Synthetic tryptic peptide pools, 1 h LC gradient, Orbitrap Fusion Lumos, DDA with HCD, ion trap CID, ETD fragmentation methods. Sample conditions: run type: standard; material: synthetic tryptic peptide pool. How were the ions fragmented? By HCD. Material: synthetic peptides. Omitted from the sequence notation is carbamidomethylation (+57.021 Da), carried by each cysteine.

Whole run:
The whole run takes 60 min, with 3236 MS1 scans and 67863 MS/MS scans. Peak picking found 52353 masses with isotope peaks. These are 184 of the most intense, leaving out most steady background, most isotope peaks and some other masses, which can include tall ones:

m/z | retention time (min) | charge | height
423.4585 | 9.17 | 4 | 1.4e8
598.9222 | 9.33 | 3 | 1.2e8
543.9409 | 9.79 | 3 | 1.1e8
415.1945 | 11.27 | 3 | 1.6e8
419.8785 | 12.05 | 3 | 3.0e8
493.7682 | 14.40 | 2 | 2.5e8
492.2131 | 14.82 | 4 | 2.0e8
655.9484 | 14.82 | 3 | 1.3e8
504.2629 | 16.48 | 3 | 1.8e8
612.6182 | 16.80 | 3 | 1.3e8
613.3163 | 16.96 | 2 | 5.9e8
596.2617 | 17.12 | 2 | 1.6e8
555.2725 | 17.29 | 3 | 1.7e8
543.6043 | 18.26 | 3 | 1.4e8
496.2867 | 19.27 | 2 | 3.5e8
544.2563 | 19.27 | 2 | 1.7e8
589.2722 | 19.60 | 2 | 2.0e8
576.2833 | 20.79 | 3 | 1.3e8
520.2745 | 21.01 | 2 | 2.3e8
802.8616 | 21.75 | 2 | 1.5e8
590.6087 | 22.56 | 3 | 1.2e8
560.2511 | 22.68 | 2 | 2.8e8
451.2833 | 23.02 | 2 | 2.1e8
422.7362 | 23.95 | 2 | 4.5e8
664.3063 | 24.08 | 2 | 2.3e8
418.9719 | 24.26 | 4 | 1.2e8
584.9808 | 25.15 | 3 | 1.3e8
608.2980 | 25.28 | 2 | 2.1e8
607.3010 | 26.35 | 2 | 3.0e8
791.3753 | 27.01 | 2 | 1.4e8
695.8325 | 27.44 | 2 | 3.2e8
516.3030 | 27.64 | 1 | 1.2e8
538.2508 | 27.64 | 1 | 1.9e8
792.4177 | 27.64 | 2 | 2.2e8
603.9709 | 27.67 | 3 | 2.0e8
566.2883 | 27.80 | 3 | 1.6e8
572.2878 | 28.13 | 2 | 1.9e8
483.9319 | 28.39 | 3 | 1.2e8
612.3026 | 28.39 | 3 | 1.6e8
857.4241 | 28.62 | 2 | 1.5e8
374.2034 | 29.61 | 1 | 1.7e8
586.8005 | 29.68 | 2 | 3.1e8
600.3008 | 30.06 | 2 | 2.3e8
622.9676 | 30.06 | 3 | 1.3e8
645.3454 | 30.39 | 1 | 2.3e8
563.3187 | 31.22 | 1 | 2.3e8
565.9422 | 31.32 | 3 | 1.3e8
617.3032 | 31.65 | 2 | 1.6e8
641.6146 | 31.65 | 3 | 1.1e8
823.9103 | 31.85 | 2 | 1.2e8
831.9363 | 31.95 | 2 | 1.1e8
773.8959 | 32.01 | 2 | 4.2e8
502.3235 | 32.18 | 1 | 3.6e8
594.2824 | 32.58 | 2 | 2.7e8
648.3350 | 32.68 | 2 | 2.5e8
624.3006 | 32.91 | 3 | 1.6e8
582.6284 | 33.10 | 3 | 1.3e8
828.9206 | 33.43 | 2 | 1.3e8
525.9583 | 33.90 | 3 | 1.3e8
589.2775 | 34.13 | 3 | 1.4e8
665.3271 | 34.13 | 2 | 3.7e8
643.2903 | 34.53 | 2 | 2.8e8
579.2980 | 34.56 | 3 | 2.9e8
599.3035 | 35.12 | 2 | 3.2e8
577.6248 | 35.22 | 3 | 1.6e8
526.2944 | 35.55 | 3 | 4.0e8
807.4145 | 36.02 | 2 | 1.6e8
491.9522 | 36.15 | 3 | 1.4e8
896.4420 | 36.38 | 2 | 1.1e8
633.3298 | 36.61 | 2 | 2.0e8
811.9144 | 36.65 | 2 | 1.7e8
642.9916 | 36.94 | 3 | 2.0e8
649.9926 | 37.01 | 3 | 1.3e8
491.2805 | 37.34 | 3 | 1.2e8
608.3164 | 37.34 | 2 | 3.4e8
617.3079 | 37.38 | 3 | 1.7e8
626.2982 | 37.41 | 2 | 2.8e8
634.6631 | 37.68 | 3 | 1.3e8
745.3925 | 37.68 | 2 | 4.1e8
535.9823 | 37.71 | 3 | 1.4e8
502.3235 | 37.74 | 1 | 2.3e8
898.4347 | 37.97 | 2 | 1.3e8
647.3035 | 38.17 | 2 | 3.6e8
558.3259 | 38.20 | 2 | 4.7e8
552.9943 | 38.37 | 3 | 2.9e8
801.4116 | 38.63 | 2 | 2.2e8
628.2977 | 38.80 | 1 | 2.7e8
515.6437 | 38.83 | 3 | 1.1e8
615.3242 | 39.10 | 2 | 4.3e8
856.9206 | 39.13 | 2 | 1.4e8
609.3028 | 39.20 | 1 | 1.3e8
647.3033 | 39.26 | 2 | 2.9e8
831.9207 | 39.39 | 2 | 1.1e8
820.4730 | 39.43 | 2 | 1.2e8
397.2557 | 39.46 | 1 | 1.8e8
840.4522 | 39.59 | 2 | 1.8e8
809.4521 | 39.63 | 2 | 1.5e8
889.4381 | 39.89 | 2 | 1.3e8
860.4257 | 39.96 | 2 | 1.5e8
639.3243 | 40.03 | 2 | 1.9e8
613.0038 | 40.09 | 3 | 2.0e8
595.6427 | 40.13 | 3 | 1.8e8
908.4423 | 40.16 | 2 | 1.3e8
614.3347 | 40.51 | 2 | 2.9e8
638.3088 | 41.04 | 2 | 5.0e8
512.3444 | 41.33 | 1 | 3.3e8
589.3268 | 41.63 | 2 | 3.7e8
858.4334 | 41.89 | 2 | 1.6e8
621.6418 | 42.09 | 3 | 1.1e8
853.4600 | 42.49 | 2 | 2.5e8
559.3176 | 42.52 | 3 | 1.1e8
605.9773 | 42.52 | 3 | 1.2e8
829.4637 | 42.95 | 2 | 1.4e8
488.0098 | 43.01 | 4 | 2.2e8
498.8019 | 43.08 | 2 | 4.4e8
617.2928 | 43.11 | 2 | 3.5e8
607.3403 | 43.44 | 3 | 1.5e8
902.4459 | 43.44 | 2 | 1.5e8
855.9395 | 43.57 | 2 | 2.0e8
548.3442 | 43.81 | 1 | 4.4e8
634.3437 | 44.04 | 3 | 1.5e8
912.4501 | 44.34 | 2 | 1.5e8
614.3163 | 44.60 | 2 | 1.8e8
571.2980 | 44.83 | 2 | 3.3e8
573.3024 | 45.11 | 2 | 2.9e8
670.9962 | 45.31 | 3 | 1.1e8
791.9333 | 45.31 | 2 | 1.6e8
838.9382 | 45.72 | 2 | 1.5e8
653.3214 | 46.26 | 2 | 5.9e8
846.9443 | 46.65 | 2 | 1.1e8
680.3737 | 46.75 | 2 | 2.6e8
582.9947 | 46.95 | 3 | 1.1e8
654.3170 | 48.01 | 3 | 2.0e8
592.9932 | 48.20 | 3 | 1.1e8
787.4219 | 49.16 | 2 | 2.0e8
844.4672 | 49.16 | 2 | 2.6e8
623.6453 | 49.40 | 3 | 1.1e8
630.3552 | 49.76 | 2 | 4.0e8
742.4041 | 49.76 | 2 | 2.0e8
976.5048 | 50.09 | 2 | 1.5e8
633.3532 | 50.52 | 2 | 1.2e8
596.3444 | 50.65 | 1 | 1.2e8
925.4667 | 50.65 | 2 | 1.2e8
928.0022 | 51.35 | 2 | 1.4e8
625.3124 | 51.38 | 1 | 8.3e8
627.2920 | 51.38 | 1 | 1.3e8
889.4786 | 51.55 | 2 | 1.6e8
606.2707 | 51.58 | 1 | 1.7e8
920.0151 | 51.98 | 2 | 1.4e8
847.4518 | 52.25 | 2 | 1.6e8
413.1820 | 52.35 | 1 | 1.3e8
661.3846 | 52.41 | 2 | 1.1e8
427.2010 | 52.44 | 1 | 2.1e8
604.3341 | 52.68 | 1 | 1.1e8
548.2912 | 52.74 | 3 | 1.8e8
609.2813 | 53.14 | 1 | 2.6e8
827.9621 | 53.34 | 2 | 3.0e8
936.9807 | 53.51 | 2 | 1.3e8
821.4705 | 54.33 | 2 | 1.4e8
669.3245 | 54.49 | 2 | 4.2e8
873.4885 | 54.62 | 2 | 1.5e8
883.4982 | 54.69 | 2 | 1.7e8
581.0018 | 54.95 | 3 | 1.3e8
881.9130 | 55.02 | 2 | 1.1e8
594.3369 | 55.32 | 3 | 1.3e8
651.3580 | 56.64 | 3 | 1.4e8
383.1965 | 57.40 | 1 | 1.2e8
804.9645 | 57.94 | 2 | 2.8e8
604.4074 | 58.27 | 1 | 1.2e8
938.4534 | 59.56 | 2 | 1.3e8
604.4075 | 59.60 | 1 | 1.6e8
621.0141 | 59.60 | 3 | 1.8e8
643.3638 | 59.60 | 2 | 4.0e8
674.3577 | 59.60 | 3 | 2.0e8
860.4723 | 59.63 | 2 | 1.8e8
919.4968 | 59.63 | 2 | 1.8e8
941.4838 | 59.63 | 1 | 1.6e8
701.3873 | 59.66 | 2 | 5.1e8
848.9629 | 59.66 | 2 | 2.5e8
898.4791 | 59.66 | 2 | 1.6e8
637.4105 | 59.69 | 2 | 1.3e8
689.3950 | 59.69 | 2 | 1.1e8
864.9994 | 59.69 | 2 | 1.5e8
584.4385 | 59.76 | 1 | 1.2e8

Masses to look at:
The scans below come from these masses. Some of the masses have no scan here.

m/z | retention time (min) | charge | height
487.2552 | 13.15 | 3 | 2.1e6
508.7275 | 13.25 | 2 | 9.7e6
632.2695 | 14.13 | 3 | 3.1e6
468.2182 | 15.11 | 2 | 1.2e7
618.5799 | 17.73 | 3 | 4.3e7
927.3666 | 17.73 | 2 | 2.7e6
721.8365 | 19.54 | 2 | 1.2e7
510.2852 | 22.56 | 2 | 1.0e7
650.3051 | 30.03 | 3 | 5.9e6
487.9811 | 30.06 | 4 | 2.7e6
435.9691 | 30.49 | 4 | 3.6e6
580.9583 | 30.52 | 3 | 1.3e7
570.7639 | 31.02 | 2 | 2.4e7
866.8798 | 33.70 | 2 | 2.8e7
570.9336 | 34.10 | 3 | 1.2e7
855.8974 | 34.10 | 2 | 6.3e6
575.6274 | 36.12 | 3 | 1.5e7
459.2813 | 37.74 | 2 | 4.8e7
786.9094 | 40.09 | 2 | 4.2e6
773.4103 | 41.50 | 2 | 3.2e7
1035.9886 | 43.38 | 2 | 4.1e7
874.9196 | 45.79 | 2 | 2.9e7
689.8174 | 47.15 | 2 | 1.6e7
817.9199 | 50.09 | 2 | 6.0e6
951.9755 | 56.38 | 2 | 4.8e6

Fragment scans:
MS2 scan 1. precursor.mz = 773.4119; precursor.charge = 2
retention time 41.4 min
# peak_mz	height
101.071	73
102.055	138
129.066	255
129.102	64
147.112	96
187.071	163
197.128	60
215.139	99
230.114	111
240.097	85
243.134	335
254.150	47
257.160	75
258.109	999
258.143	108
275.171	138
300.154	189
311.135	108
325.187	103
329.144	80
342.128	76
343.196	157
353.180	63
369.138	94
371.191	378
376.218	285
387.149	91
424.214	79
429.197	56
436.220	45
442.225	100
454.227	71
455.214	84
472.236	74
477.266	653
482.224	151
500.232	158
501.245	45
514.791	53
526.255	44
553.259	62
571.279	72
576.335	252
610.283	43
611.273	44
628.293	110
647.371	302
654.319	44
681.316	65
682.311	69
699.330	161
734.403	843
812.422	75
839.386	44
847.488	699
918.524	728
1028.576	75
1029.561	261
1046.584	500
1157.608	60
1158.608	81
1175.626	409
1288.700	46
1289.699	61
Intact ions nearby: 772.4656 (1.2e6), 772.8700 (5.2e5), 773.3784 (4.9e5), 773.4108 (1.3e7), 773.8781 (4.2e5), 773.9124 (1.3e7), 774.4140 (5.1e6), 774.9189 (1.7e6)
Peaks accounted for:
  147.112 y1
  275.171 y2
  376.218 y3
  477.266 y4
  576.335 y5
  647.371 y6
  734.403 y7
  847.488 y8
  918.524 y9
  1046.584 y10
  1175.626 y11
  1288.700 y12
  129.066 b2
  258.109 b3
  371.191 b4
  500.232 b5
  628.293 b6
  699.330 b7
  812.422 b8
  129.102 y1-H2O
  257.160 y2-H2O
  258.143 y2-NH3
  1028.576 y10-H2O
  1029.561 y10-NH3
  514.791 y10-H2O²⁺
  1157.608 y11-H2O
  1158.608 y11-NH3
  240.097 b3-H2O
  353.180 b4-H2O
  482.224 b5-H2O
  610.283 b6-H2O
  681.316 b7-H2O
  101.071 a2
  230.114 a3
  343.196 a4
  472.236 a5
  187.071 int. GE
  215.139 int. EL-CO
  243.134 int. EL
  300.154 int. GEL
  311.135 int. EQA-H2O
  329.144 int. EQA
  429.197 int. GELE
  442.225 int. LEQA
  102.055 Imm-E
  1289.699 y12 isotope
Best match: AGELEQALSAVTTQK
Conf.: 0.99

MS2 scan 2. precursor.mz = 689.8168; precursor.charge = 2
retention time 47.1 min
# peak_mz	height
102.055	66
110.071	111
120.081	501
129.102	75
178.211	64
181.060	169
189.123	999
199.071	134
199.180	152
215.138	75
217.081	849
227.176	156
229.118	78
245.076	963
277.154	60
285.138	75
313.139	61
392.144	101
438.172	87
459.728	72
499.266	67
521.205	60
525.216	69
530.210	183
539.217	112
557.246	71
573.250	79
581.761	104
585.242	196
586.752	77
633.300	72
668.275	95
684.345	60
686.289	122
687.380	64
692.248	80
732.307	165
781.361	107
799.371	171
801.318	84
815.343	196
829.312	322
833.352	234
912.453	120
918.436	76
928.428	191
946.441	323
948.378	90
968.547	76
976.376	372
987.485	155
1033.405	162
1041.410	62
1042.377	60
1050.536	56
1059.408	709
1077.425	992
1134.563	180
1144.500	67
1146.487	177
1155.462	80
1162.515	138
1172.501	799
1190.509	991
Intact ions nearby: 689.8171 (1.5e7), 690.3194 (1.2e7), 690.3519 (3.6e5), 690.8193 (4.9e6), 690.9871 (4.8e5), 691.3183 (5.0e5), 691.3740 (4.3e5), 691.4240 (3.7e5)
Peaks accounted for:
  189.123 y2
  687.380 y6
  987.485 y9
  1134.563 y10
  245.076 b2
  392.144 b3
  692.248 b6
  829.312 b7
  976.376 b8
  1077.425 b9
  539.217 b9²⁺
  1190.509 b10
  1059.408 b9-H2O
  530.210 b9-H2O²⁺
  1172.501 b10-H2O
  586.752 b10-H2O²⁺
  217.081 a2
  801.318 a7
  948.378 a8
  1162.515 a10
  199.180 int. LL-CO
  215.138 int. TL
  227.176 int. LL
  285.138 int. HF
  438.172 int. DNAH
  499.266 int. HFTL
  102.055 Imm-E
  110.071 Imm-H
  120.081 Imm-F
Best match: DEFDNAHFTLLG
Conf.: 0.99

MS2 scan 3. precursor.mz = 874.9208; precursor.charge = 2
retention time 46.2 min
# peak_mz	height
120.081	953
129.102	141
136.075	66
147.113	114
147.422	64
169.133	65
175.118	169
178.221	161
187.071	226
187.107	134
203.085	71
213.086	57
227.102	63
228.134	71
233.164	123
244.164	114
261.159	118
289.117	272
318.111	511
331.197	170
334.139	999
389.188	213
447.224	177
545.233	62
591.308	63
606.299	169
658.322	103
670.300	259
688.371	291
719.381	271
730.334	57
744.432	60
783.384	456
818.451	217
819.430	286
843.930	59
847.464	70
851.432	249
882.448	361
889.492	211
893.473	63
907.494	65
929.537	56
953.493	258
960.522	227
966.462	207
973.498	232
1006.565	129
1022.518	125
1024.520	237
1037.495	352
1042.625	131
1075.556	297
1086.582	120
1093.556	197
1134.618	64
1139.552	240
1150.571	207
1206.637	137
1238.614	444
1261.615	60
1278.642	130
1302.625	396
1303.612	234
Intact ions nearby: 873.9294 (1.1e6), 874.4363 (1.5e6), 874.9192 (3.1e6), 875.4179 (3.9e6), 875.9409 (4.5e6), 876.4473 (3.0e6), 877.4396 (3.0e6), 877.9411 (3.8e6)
Peaks accounted for:
  175.118 y1
  670.300 y5
  783.384 y6
  882.448 y7
  953.493 y8
  1024.520 y9
  1139.552 y10
  1302.625 y11
  187.071 b2
  334.139 b3
  447.224 b4
  966.462 b9
  606.299 y5-CH4SO
  719.381 y6-CH4SO
  818.451 y7-CH4SO
  889.492 y8-CH4SO
  960.522 y9-CH4SO
  1075.556 y10-CH4SO
  1238.614 y11-CH4SO
  120.081 Imm-F
  136.075 Imm-Y
  1303.612 y11 isotope
Best match: DAFIYDAAVLNYM(+15.99)AR
Conf.: 0.99

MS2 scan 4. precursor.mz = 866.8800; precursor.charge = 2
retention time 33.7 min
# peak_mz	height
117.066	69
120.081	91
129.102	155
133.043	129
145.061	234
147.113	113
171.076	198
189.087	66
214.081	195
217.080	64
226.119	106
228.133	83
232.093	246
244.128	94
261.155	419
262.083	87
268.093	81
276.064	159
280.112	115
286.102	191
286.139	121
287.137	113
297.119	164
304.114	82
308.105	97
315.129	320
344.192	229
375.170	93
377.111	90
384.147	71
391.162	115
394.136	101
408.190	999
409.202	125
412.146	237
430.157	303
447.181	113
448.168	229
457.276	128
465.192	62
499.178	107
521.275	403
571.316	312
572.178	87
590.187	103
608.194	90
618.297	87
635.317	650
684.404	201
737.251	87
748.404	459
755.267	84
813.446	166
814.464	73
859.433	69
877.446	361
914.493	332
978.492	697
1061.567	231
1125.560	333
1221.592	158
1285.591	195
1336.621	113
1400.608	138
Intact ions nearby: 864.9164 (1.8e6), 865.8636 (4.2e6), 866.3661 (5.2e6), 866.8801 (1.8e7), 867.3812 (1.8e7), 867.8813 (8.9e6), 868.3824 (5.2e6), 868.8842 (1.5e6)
Peaks accounted for:
  147.113 y1
  261.155 y2
  408.190 y3
  521.275 y4
  635.317 y5
  748.404 y6
  877.446 y7
  978.492 y8
  1125.560 y9
  1285.591 y10
  1400.608 y11
  145.061 b2
  232.093 b3
  448.168 b5
  608.194 b6
  755.267 b7
  129.102 y1-H2O
  244.128 y2-NH3
  344.192 y3-CH4SO
  391.162 y3-NH3
  457.276 y4-CH4SO
  571.316 y5-CH4SO
  618.297 y5-NH3
  684.404 y6-CH4SO
  813.446 y7-CH4SO
  859.433 y7-H2O
  914.493 y8-CH4SO
  1061.567 y9-CH4SO
  1221.592 y10-CH4SO
  1336.621 y11-CH4SO
  214.081 b3-H2O
  315.129 b4-H2O
  430.157 b5-H2O
  590.187 b6-H2O
  737.251 b7-H2O
  117.066 a2
  171.076 int. ST-H2O
  189.087 int. ST
  217.080 int. TD
  228.133 int. LN
  262.083 int. M(+15.99)N
  276.064 int. DC
  280.112 int. CF-CO
  286.102 int. STD-H2O
  304.114 int. STD
  308.105 int. CF
  375.170 int. NIM(+15.99)
  377.111 int. TDC
  120.081 Imm-F
  133.043 Imm-C(cam)
Best match: SGSTDCFTELNIM(+15.99)NK
Conf.: 0.99

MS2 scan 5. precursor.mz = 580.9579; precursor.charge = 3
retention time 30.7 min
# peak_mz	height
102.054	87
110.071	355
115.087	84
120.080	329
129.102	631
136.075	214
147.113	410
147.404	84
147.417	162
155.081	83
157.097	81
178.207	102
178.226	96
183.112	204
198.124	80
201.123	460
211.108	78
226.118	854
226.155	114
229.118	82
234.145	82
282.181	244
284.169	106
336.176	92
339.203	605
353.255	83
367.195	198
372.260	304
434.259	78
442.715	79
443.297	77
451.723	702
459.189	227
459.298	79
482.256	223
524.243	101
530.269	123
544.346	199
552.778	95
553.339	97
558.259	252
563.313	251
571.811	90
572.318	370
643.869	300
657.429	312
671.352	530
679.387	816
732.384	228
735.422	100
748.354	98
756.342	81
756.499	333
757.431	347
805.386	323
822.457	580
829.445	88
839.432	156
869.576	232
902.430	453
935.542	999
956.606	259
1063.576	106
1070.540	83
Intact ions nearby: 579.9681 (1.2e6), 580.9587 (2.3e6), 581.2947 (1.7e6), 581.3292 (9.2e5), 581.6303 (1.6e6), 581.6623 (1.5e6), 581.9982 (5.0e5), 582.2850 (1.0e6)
Peaks accounted for:
  147.113 y1
  284.169 y2
  748.354 y6
  805.386 y7
  902.430 y8
  451.723 y8²⁺
  1070.540 y10
  459.189 b4
  558.259 b5
  671.352 b6
  839.432 b8
  129.102 y1-H2O
  442.715 y8-H2O²⁺
  530.269 a5
  226.118 int. APG
  282.181 int. IPA
  110.071 Imm-H
  136.075 Imm-Y
Best match: VPDM(+15.99)VIPAPGSYDVHK
Conf.: 0.99

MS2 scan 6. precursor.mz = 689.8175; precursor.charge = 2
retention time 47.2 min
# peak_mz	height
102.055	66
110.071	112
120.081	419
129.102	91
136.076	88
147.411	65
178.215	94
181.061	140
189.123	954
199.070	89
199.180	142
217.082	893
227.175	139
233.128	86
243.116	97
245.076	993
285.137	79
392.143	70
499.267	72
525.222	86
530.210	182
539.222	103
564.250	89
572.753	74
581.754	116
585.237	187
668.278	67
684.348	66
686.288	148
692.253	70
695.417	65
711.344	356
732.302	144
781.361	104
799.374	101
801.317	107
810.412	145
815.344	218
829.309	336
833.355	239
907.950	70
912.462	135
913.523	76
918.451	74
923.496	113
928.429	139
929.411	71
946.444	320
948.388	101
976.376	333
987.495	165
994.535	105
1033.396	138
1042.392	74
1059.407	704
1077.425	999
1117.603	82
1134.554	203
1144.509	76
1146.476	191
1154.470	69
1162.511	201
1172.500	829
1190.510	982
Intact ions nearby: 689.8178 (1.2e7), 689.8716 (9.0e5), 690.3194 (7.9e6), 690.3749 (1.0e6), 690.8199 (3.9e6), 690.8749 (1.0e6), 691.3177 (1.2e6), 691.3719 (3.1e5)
The same precursor as scan 2 and at about the same time. The peaks in common include that scan's b7, b8, b9, b9²⁺, b10, y2, y9 and y10.
Peaks accounted for:
  189.123 y2
  987.495 y9
  1134.554 y10
  245.076 b2
  392.143 b3
  692.253 b6
  829.309 b7
  976.376 b8
  1077.425 b9
  539.222 b9²⁺
  1190.510 b10
  1059.407 b9-H2O
  530.210 b9-H2O²⁺
  1172.500 b10-H2O
  217.082 a2
  801.317 a7
  948.388 a8
  1162.511 a10
  199.180 int. LL-CO
  227.175 int. LL
  285.137 int. HF
  499.267 int. HFTL
  102.055 Imm-E
  110.071 Imm-H
  120.081 Imm-F
Best match: DEFDNAHFTLLG
Conf.: 0.99

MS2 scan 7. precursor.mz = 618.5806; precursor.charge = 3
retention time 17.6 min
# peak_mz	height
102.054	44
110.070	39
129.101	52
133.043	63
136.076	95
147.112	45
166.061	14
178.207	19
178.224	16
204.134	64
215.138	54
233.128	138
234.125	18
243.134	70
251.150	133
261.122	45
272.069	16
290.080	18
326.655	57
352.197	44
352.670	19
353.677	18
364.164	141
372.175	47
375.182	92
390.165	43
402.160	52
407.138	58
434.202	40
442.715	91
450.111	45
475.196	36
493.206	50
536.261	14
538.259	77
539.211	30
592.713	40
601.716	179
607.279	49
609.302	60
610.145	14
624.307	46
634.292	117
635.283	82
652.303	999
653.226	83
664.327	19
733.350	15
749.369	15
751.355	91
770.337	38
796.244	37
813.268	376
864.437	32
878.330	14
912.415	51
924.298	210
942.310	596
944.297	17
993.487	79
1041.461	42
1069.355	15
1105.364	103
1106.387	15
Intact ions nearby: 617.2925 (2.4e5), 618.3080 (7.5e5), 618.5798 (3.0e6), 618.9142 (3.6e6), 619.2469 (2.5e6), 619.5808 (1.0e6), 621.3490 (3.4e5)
Peaks accounted for:
  147.112 y1
  204.134 y2
  364.164 y3
  493.206 y4
  813.268 y6
  407.138 y6²⁺
  942.310 y7
  1105.364 y8
  601.716 y9²⁺
  251.150 b2
  352.197 b3
  538.259 b5
  652.303 b6
  326.655 b6²⁺
  375.182 b7²⁺
  912.415 b8
  1041.461 b9
  129.101 y1-H2O
  475.196 y4-H2O
  796.244 y6-NH3
  924.298 y7-H2O
  592.713 y9-H2O²⁺
  634.292 b6-H2O
  635.283 b6-NH3
  624.307 a6
  233.128 int. PY-CO
  261.122 int. PY
  272.069 int. EC-H2O
  290.080 int. EC
  390.165 int. PYE
  402.160 int. TGEN
  450.111 int. ECC
  610.145 int. CCEC
  102.054 Imm-E
  110.070 Imm-H
  133.043 Imm-C(cam)
  136.076 Imm-Y
Best match: IHTGENPYECCECGK
Conf.: 0.99

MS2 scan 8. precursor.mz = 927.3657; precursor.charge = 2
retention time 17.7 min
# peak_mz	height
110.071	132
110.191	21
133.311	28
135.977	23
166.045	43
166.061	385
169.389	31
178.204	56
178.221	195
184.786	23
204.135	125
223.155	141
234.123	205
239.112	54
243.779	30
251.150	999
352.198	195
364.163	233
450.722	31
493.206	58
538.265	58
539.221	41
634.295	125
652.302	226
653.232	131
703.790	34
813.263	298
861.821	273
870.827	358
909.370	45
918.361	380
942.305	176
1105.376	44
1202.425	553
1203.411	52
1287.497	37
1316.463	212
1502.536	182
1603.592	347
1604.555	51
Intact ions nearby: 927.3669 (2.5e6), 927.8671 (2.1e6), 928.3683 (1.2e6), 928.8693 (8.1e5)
Same neutral mass as scan 7, in a different charge state and at about the same time. Shared peaks include that scan's b5, b6, y2, y3, y4, y6, y7 and y8.
Peaks accounted for:
  204.135 y2
  364.163 y3
  493.206 y4
  653.232 y5
  813.263 y6
  942.305 y7
  1105.376 y8
  1202.425 y9
  1316.463 y10
  1502.536 y12
  1603.592 y13
  870.827 y14²⁺
  251.150 b2
  352.198 b3
  538.265 b5
  652.302 b6
  861.821 y14-H2O²⁺
  634.295 b6-H2O
  223.155 a2
  918.361 p-H2O²⁺
  239.112 int. HT
  110.071 Imm-H
  1203.411 y9 isotope
Best match: IHTGENPYECCECGK
Conf.: 0.99

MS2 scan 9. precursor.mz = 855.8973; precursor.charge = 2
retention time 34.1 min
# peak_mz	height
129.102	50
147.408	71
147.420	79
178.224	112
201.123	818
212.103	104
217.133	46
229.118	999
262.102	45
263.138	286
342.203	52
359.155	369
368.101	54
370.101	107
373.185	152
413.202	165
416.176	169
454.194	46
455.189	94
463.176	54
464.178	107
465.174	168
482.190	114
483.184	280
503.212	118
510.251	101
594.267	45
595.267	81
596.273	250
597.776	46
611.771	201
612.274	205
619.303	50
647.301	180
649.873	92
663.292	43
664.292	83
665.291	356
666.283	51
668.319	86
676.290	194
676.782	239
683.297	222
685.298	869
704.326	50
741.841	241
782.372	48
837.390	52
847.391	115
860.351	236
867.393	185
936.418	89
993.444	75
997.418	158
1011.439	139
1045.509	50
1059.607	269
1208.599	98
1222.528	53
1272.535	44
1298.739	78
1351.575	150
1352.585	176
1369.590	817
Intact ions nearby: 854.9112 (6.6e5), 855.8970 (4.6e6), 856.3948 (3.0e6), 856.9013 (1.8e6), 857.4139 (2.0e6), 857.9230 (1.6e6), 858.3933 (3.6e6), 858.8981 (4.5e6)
Peaks accounted for:
  262.102 y2
  359.155 y3
  416.176 y4
  503.212 y5
  666.283 y6
  860.351 y8
  997.418 y9
  1272.535 y11
  1369.590 y12
  685.298 y12²⁺
  741.841 y13²⁺
  229.118 b2
  342.203 b3
  1045.509 b9
  1208.599 b10
  782.372 b14²⁺
  1351.575 y12-H2O
  676.290 y12-H2O²⁺
  676.782 y12-NH3²⁺
  596.273 b10-NH3²⁺
  668.319 b12-NH3²⁺
  201.123 a2
  847.391 p-NH3²⁺
  212.103 int. PN
  373.185 int. PFQ
  510.251 int. PFQH
  647.301 int. PFQHH
  704.326 int. PFQHHG
  1352.585 y12-H2O isotope
Best match: DILPFQHHGYSGPNE
Conf.: 0.99

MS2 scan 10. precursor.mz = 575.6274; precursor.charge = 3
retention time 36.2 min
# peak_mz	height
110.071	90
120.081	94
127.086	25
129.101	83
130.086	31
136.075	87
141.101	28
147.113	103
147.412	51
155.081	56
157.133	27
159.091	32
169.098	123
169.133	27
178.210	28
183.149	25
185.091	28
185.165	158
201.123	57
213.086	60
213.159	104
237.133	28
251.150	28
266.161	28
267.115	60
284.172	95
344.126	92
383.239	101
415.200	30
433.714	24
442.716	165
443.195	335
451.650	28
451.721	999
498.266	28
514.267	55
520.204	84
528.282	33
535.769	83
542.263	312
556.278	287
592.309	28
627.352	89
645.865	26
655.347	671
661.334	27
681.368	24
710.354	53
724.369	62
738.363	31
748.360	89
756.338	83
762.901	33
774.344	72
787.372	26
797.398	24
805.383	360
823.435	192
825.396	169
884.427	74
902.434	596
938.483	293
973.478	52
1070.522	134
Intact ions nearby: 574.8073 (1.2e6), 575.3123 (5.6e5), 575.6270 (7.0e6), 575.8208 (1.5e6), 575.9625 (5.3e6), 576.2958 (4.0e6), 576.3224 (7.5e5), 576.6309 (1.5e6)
Against scan 5, the neutral mass is about 15.99 Da lighter. Shared peaks include scan 5's y1, y2, y6, y7, y8, y8²⁺ and y10. Shifted by that mass: scan 5's b4 to 443.195, b5 to 542.263, b6 to 655.347, b8 to 823.435.
Peaks accounted for:
  147.113 y1
  284.172 y2
  383.239 y3
  498.266 y4
  661.334 y5
  748.360 y6
  805.383 y7
  902.434 y8
  451.721 y8²⁺
  973.478 y9
  1070.522 y10
  535.769 y10²⁺
  592.309 y11²⁺
  443.195 b4
  542.263 b5
  655.347 b6
  823.435 b8
  129.101 y1-H2O
  130.086 y1-NH3
  266.161 y2-H2O
  787.372 y7-H2O
  884.427 y8-H2O
  442.716 y8-H2O²⁺
  169.133 a2
  415.200 a4
  514.267 a5
  627.352 a6
  127.086 int. PG-CO
  141.101 int. PA-CO
  155.081 int. PG
  169.098 int. PA
  185.091 int. PD-CO
  185.165 int. VI-CO
  213.086 int. PD
  213.159 int. VI
  237.133 int. VH
  344.126 int. PDM
  520.204 int. PGSYD
  556.278 int. PDMVI
  110.071 Imm-H
  136.075 Imm-Y
Best match: VPDMVIPAPGSYDVHK
Conf.: 0.99

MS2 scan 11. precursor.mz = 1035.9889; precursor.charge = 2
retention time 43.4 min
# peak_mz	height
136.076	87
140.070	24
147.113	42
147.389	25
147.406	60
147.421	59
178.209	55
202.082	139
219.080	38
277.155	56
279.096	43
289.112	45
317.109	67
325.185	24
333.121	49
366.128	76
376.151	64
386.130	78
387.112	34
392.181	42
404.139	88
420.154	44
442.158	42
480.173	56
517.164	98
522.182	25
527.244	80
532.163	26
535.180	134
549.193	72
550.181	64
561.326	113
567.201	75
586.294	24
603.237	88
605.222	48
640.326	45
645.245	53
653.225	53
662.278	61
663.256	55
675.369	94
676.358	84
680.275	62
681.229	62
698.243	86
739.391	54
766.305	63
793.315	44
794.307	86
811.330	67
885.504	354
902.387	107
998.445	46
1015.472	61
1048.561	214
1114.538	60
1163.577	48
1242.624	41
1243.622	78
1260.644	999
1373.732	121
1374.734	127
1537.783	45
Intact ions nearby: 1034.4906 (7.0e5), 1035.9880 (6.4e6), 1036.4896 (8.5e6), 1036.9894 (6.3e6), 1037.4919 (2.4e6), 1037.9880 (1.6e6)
Peaks accounted for:
  147.113 y1
  561.326 y5
  675.369 y6
  885.504 y8
  1048.561 y9
  1260.644 y11
  1373.732 y12
  219.080 b2
  333.121 b3
  420.154 b4
  535.180 b5
  698.243 b6
  811.330 b7
  1242.624 y11-H2O
  1243.622 y11-NH3
  517.164 b5-H2O
  793.315 b7-H2O
  794.307 b7-NH3
  202.082 int. SN
  277.155 int. YL
  279.096 int. DY
  289.112 int. SNS
  317.109 int. NSD
  325.185 int. PLN
  366.128 int. SDY
  376.151 int. PDY
  392.181 int. DYL
  404.139 int. SNSD
  480.173 int. NSDY
  527.244 int. PLNSD
  586.294 int. PDYPL
  640.326 int. PLNSDL
  136.076 Imm-Y
  1374.734 y12 isotope
Best match: MSNSDYLPDYPLNSDLVK
Conf.: 0.99

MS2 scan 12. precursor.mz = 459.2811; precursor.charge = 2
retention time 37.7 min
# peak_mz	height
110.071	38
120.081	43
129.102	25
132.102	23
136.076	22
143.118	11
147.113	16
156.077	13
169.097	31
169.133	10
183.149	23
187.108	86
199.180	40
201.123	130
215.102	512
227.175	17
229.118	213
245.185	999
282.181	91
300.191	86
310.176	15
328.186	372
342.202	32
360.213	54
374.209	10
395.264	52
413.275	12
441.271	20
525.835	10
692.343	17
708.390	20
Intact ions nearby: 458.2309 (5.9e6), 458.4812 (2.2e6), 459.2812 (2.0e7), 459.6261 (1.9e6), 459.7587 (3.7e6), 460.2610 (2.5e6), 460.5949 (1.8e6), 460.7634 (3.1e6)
Peaks accounted for: -
Best match: unknown

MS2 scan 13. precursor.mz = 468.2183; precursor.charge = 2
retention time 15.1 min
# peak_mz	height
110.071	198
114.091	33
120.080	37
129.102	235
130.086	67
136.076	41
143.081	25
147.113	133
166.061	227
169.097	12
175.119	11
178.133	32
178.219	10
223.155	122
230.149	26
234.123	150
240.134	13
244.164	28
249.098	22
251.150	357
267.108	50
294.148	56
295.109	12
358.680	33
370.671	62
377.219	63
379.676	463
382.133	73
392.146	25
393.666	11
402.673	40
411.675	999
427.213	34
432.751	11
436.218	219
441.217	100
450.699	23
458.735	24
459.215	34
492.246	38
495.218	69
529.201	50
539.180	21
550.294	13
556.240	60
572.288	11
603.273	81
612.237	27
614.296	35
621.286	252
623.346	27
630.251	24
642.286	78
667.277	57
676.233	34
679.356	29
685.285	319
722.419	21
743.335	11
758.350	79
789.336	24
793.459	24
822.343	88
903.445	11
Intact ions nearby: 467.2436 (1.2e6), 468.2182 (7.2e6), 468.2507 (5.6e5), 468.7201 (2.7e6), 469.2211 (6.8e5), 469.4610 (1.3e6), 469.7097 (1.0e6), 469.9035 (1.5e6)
Peaks accounted for:
  147.113 y1
  294.148 y2
  441.217 y3
  556.240 y4
  685.285 y5
  822.343 y6
  411.675 y6²⁺
  251.150 b2
  495.218 b4
  642.286 b5
  129.102 y1-H2O
  130.086 y1-NH3
  230.149 y2-CH4SO
  377.219 y3-CH4SO
  492.246 y4-CH4SO
  621.286 y5-CH4SO
  667.277 y5-H2O
  758.350 y6-CH4SO
  379.676 y6-CH4SO²⁺
  402.673 y6-H2O²⁺
  223.155 a2
  614.296 a5
  436.218 p-CH4SO²⁺
  459.215 p-H2O²⁺
  249.098 int. HE-H2O
  267.108 int. HE
  295.109 int. FM(+15.99)
  382.133 int. HED
  392.146 int. EDF
  529.201 int. HEDF
  539.180 int. EDFM(+15.99)
  110.071 Imm-H
  120.080 Imm-F
Best match: IHEDFM(+15.99)K
Conf.: 0.99

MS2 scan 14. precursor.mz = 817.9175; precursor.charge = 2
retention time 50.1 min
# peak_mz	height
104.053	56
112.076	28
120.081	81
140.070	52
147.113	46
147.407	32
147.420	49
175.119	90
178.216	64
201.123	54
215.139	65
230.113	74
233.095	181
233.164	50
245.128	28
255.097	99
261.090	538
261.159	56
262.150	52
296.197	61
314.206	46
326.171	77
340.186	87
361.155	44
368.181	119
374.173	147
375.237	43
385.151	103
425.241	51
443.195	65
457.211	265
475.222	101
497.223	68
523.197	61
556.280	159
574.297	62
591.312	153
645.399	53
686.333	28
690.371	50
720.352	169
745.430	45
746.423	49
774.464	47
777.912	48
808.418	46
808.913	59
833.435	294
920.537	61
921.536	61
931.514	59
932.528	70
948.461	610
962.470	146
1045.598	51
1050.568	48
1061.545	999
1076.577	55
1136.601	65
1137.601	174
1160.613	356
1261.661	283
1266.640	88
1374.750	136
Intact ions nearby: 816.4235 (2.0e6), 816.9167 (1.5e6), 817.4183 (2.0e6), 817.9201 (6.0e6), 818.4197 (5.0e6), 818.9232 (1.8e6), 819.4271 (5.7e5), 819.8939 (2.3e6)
Peaks accounted for:
  175.119 y1
  262.150 y2
  375.237 y3
  591.312 y5
  720.352 y6
  833.435 y7
  948.461 y8
  1061.545 y9
  1160.613 y10
  1261.661 y11
  1374.750 y12
  261.090 b2
  374.173 b3
  475.222 b4
  245.128 y2-NH3
  457.211 b4-H2O
  556.280 b5-H2O
  233.095 a2
  808.913 p-H2O²⁺
  201.123 int. TV
  215.139 int. LT
  296.197 int. LTV-H2O
  314.206 int. LTV
  104.053 Imm-M
Best match: MELTVIDLESEISR
Conf.: 0.99

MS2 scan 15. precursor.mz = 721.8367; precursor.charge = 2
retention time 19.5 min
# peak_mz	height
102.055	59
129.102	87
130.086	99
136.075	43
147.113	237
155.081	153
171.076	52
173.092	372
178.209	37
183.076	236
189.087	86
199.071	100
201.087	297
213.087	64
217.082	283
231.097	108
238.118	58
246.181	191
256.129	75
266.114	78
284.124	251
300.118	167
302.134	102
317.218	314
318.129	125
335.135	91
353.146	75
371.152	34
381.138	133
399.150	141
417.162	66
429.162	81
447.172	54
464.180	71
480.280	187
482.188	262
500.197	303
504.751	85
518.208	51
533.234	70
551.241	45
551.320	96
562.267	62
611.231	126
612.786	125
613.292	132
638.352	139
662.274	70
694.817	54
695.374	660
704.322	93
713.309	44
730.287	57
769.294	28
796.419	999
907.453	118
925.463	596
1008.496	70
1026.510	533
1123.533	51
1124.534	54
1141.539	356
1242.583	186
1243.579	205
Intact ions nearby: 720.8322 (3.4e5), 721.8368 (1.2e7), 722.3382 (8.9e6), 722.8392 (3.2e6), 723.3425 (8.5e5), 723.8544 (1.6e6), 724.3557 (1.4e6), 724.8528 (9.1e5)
Peaks accounted for:
  147.113 y1
  246.181 y2
  317.218 y3
  480.280 y4
  551.320 y5
  638.352 y6
  695.374 y7
  796.419 y8
  925.463 y9
  1026.510 y10
  1141.539 y11
  1242.583 y12
  201.087 b2
  302.134 b3
  417.162 b4
  518.208 b5
  129.102 y1-H2O
  130.086 y1-NH3
  907.453 y9-H2O
  1008.496 y10-H2O
  504.751 y10-H2O²⁺
  1123.533 y11-H2O
  562.267 y11-H2O²⁺
  612.786 y12-H2O²⁺
  183.076 b2-H2O
  284.124 b3-H2O
  399.150 b4-H2O
  500.197 b5-H2O
  730.287 b7-H2O
  102.055 a1
  173.092 a2
  189.087 int. TD-CO
  199.071 int. TD-H2O
  213.087 int. TE-H2O
  217.082 int. TD
  231.097 int. TE
  300.118 int. TDT-H2O
  318.129 int. TDT
  447.172 int. TDTE
  136.075 Imm-Y
  613.292 y12-H2O²⁺ isotope
  1124.534 y11-H2O isotope
  1243.579 y12 isotope
Best match: EATDTETGSAYAVK
Conf.: 0.99

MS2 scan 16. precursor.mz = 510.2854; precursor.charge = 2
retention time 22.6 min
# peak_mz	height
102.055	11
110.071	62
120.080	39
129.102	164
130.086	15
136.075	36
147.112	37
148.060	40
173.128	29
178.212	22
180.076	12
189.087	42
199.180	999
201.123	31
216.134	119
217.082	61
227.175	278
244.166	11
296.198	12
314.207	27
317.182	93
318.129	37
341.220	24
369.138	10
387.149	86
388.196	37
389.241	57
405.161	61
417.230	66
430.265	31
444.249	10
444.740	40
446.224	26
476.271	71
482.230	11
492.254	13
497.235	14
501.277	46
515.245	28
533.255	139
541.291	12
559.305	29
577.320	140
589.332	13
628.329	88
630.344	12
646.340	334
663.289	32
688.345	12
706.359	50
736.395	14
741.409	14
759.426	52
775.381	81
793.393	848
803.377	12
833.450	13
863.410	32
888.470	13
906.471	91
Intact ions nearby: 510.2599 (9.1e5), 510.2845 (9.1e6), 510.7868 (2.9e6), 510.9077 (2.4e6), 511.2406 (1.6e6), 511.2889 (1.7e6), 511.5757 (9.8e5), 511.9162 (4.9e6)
Peaks accounted for:
  148.060 y1
  389.241 y3
  476.271 y4
  577.320 y5
  706.359 y6
  793.393 y7
  906.471 y8
  227.175 b2
  314.207 b3
  759.426 b7
  559.305 y5-H2O
  688.345 y6-H2O
  775.381 y7-H2O
  388.196 y7-H2O²⁺
  888.470 y8-H2O
  444.740 y8-H2O²⁺
  296.198 b3-H2O
  741.409 b7-H2O
  199.180 a2
  501.277 p-H2O²⁺
  173.128 int. IS-CO
  189.087 int. TS
  201.123 int. IS
  216.134 int. SK
  217.082 int. SE
  317.182 int. TSK
  318.129 int. SET
  405.161 int. SETS
  430.265 int. TSKI
  446.224 int. ETSK
  102.055 Imm-E
Best match: IISETSKIE
Conf.: 0.99

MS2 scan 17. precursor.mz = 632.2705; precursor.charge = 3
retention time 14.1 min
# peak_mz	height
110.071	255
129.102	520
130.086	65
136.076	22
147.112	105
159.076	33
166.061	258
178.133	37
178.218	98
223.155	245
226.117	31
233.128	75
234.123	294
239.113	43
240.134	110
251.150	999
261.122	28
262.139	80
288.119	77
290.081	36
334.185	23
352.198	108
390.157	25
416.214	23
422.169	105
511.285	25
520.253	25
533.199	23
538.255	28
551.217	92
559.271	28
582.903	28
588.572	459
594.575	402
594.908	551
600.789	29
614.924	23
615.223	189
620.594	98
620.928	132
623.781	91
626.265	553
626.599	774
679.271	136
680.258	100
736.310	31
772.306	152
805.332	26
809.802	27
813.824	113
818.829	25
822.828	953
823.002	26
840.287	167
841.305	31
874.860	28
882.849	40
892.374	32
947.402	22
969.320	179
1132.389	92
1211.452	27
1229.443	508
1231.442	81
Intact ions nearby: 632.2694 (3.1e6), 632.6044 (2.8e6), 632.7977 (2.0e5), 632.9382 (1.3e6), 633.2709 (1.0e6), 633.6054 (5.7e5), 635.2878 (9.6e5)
Peaks accounted for:
  147.112 y1
  262.139 y2
  422.169 y3
  551.217 y4
  680.258 y5
  840.287 y6
  679.271 y10²⁺
  772.306 y12²⁺
  822.828 y13²⁺
  594.575 y14³⁺
  251.150 b2
  352.198 b3
  538.255 b5
  129.102 y1-H2O
  130.086 y1-NH3
  533.199 y4-H2O
  813.824 y13-H2O²⁺
  882.849 y14-NH3²⁺
  334.185 b3-H2O
  520.253 b5-H2O
  223.155 a2
  626.265 p-H2O³⁺
  626.599 p-NH3³⁺
  159.076 int. TG
  233.128 int. PY-CO
  239.113 int. HT
  261.122 int. PY
  288.119 int. TGE
  290.081 int. CE
  110.071 Imm-H
  136.076 Imm-Y
  594.908 y14³⁺ isotope
Best match: IHTGEEPYKCEECDK
Conf.: 0.99

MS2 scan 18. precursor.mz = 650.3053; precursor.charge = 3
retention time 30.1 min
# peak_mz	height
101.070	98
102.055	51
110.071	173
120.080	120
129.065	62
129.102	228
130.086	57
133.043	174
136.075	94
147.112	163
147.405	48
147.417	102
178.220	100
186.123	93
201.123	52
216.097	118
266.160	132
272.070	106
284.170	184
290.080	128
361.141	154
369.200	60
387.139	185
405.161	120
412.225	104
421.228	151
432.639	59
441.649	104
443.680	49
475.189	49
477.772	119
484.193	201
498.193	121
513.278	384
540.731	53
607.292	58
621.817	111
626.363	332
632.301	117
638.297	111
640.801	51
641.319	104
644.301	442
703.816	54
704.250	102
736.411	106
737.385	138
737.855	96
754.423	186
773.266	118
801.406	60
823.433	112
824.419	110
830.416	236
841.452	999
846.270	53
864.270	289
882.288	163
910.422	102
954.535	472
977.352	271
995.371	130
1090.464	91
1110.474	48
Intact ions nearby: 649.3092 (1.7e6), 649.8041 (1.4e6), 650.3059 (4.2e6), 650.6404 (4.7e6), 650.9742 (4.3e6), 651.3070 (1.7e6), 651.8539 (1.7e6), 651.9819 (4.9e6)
Peaks accounted for:
  147.112 y1
  284.170 y2
  412.225 y3
  513.278 y4
  626.363 y5
  754.423 y6
  841.452 y7
  421.228 y7²⁺
  954.535 y8
  477.772 y8²⁺
  737.855 y12²⁺
  830.416 y14²⁺
  910.422 y15²⁺
  607.292 y15³⁺
  290.080 b2
  475.189 b4
  882.288 b7
  441.649 b7²⁺
  995.371 b8
  498.193 b8²⁺
  129.102 y1-H2O
  130.086 y1-NH3
  266.160 y2-H2O
  736.411 y6-H2O
  737.385 y6-NH3
  369.200 y6-NH3²⁺
  823.433 y7-H2O
  824.419 y7-NH3
  272.070 b2-H2O
  704.250 b6-H2O
  864.270 b7-H2O
  432.639 b7-H2O²⁺
  977.352 b8-H2O
  1090.464 b9-H2O
  102.055 a1
  644.301 p-H2O³⁺
  186.123 int. GK
  201.123 int. LS
  216.097 int. SQ
  101.070 Imm-Q
  110.071 Imm-H
  133.043 Imm-C(cam)
Best match: ECGKSCCILSQLTQHK
Conf.: 0.99

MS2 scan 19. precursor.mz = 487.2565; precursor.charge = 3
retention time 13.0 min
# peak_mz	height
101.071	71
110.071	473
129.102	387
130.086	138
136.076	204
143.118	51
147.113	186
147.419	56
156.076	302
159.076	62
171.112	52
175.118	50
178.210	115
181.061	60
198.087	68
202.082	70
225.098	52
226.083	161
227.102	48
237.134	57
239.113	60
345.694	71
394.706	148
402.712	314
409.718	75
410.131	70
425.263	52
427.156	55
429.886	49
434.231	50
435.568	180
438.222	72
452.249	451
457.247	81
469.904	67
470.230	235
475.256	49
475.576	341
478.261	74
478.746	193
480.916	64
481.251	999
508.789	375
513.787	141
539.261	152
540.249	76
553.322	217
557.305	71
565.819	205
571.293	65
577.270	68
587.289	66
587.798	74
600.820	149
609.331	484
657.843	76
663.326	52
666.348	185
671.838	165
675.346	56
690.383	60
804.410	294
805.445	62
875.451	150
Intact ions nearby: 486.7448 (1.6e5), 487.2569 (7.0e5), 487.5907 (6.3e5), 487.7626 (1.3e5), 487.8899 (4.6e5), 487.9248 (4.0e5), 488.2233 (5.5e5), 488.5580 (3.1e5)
Peaks accounted for:
  156.076 y1
  425.263 y3
  553.322 y4
  690.383 y5
  345.694 y5²⁺
  804.410 y6
  402.712 y6²⁺
  452.249 y7²⁺
  508.789 y8²⁺
  565.819 y9²⁺
  609.331 y10²⁺
  666.348 y11²⁺
  557.305 y9-NH3²⁺
  600.820 y10-NH3²⁺
  657.843 y11-NH3²⁺
  225.098 b2-H2O
  226.083 b2-NH3
  427.156 b4-NH3
  539.261 b5-H2O
  540.249 b5-NH3
  587.289 b10-H2O²⁺
  587.798 b10-NH3²⁺
  101.071 a1
  481.251 p-H2O³⁺
  202.082 int. NS
  110.071 Imm-H
Best match: QNSNLVNHQRIH
Conf.: 0.99

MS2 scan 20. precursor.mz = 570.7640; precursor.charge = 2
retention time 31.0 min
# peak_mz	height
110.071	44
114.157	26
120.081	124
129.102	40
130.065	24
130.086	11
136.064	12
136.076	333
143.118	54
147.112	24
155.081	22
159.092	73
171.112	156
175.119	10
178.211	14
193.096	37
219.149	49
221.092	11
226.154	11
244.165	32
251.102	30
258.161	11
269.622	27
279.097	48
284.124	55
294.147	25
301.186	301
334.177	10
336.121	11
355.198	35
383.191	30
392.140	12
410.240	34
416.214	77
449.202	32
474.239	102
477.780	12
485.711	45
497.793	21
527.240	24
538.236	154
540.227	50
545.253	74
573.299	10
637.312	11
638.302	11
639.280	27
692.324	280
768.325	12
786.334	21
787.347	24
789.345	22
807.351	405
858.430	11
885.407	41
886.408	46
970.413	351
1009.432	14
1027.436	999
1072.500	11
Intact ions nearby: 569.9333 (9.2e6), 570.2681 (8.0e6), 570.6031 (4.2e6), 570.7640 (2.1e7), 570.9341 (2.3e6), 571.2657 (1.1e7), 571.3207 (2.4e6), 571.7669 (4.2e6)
Peaks accounted for:
  147.112 y1
  244.165 y2
  301.186 y3
  416.214 y4
  545.253 y5
  692.324 y6
  807.351 y7
  970.413 y8
  485.711 y8²⁺
  1027.436 y9
  171.112 b2
  334.177 b3
  449.202 b4
  129.102 y1-H2O
  130.086 y1-NH3
  226.154 y2-H2O
  527.240 y5-H2O
  789.345 y7-H2O
  1009.432 y9-H2O
  143.118 a2
  155.081 int. GP
  193.096 int. GY-CO
  221.092 int. GY
  251.102 int. YD-CO
  279.097 int. YD
  336.121 int. GYD
  392.140 int. DFE
  120.081 Imm-F
  136.076 Imm-Y
Best match: IGYDFEDGPK
Conf.: 0.99

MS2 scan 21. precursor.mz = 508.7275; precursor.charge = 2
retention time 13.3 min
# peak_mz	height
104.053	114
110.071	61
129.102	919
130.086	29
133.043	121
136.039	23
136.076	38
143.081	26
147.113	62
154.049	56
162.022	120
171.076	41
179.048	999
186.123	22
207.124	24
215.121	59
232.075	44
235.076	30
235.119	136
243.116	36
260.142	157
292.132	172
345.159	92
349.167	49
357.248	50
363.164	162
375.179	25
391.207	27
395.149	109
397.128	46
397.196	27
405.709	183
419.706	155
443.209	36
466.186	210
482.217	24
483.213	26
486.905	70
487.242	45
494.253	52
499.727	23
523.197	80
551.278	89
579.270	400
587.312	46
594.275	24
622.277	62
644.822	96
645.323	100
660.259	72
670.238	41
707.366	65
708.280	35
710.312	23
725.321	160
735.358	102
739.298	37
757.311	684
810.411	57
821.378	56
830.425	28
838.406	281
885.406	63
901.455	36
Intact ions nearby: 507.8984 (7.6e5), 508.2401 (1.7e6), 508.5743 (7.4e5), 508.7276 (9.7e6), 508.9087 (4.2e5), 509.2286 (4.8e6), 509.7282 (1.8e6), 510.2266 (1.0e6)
Peaks accounted for:
  179.048 y1
  292.132 y2
  523.197 y4
  660.259 y5
  757.311 y6
  885.406 y7
  443.209 y7²⁺
  260.142 b2
  494.253 b4
  725.321 b6
  838.406 b7
  419.706 b7²⁺
  345.159 y3-H2O
  243.116 b2-NH3
  821.378 b7-NH3
  810.411 a7
  207.124 int. PH-CO
  232.075 int. CA
  235.119 int. PH
  395.149 int. PHC
  466.186 int. PHCA
  482.217 int. HCAI
  579.270 int. PHCAI
  104.053 Imm-M
  110.071 Imm-H
  133.043 Imm-C(cam)
Best match: MKPHCAIC
Conf.: 0.99

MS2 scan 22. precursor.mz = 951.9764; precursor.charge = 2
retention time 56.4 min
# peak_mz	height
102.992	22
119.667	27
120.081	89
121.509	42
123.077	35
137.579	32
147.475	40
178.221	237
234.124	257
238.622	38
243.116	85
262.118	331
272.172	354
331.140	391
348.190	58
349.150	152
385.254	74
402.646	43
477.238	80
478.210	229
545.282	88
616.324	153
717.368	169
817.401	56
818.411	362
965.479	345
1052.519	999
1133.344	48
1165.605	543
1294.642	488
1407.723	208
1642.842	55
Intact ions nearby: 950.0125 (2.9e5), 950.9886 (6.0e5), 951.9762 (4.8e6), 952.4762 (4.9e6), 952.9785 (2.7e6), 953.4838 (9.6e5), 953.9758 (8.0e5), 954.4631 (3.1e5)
Peaks accounted for:
  272.172 y2
  385.254 y3
  545.282 y4
  616.324 y5
  717.368 y6
  818.411 y7
  965.479 y8
  1052.519 y9
  1165.605 y10
  1294.642 y11
  1407.723 y12
  262.118 b2
  349.150 b3
  331.140 b3-H2O
  478.210 b4-H2O
  234.124 a2
  348.190 int. SFL
  477.238 int. SFLE
  120.081 Imm-F
Best match: NFSFLEISFTTACIPR
Conf.: 0.99

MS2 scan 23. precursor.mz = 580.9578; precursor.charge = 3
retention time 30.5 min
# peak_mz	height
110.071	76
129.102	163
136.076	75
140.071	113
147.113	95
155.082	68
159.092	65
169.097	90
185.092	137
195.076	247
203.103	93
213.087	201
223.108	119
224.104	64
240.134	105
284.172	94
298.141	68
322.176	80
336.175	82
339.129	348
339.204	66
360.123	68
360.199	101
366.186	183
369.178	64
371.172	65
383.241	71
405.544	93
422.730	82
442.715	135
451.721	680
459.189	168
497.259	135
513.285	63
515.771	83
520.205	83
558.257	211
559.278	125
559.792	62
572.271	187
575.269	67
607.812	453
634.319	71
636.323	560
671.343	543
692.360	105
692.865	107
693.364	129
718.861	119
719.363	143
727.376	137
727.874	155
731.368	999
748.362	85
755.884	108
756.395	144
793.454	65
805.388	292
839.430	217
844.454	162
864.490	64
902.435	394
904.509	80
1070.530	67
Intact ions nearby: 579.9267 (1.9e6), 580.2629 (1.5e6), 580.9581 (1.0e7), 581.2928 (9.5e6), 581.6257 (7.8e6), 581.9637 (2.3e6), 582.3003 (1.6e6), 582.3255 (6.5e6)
Same precursor as scan 5 and at about the same time. Shared peaks include that scan's b8, y1, y2, y6, y7, y8, y8²⁺ and y10.
Peaks accounted for:
  147.113 y1
  284.172 y2
  383.241 y3
  748.362 y6
  805.388 y7
  902.435 y8
  451.721 y8²⁺
  1070.530 y10
  459.189 b4
  558.257 b5
  671.343 b6
  839.430 b8
  129.102 y1-H2O
  442.715 y8-H2O²⁺
  360.123 int. PDM(+15.99)
  360.199 int. M(+15.99)VI
  520.205 int. PGSYD
  572.271 int. PDM(+15.99)VI
  110.071 Imm-H
  136.076 Imm-Y
Best match: VPDM(+15.99)VIPAPGSYDVHK
Conf.: 0.99

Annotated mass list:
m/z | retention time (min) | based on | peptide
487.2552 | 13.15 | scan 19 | QNSNLVNHQRIH
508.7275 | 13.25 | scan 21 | MKPHCAIC
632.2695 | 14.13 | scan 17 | IHTGEEPYKCEECDK
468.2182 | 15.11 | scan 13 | IHEDFM(+15.99)K
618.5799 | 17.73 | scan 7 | IHTGENPYECCECGK
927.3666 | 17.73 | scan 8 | IHTGENPYECCECGK
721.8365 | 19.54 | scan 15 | EATDTETGSAYAVK
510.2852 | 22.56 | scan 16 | IISETSKIE
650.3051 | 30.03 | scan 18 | ECGKSCCILSQLTQHK
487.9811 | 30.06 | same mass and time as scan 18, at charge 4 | ECGKSCCILSQLTQHK
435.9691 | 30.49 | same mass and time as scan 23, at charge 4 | VPDM(+15.99)VIPAPGSYDVHK
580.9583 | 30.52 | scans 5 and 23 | VPDM(+15.99)VIPAPGSYDVHK
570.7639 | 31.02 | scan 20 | IGYDFEDGPK
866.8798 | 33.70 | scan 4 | SGSTDCFTELNIM(+15.99)NK
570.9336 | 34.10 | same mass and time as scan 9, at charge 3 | DILPFQHHGYSGPNE
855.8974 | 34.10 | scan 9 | DILPFQHHGYSGPNE
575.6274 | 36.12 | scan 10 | VPDMVIPAPGSYDVHK
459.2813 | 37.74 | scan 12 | unknown
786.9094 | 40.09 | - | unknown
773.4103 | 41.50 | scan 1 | AGELEQALSAVTTQK
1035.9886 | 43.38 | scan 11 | MSNSDYLPDYPLNSDLVK
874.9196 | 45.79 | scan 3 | DAFIYDAAVLNYM(+15.99)AR
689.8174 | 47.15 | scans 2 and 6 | DEFDNAHFTLLG
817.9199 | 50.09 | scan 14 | MELTVIDLESEISR
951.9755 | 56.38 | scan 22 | NFSFLEISFTTACIPR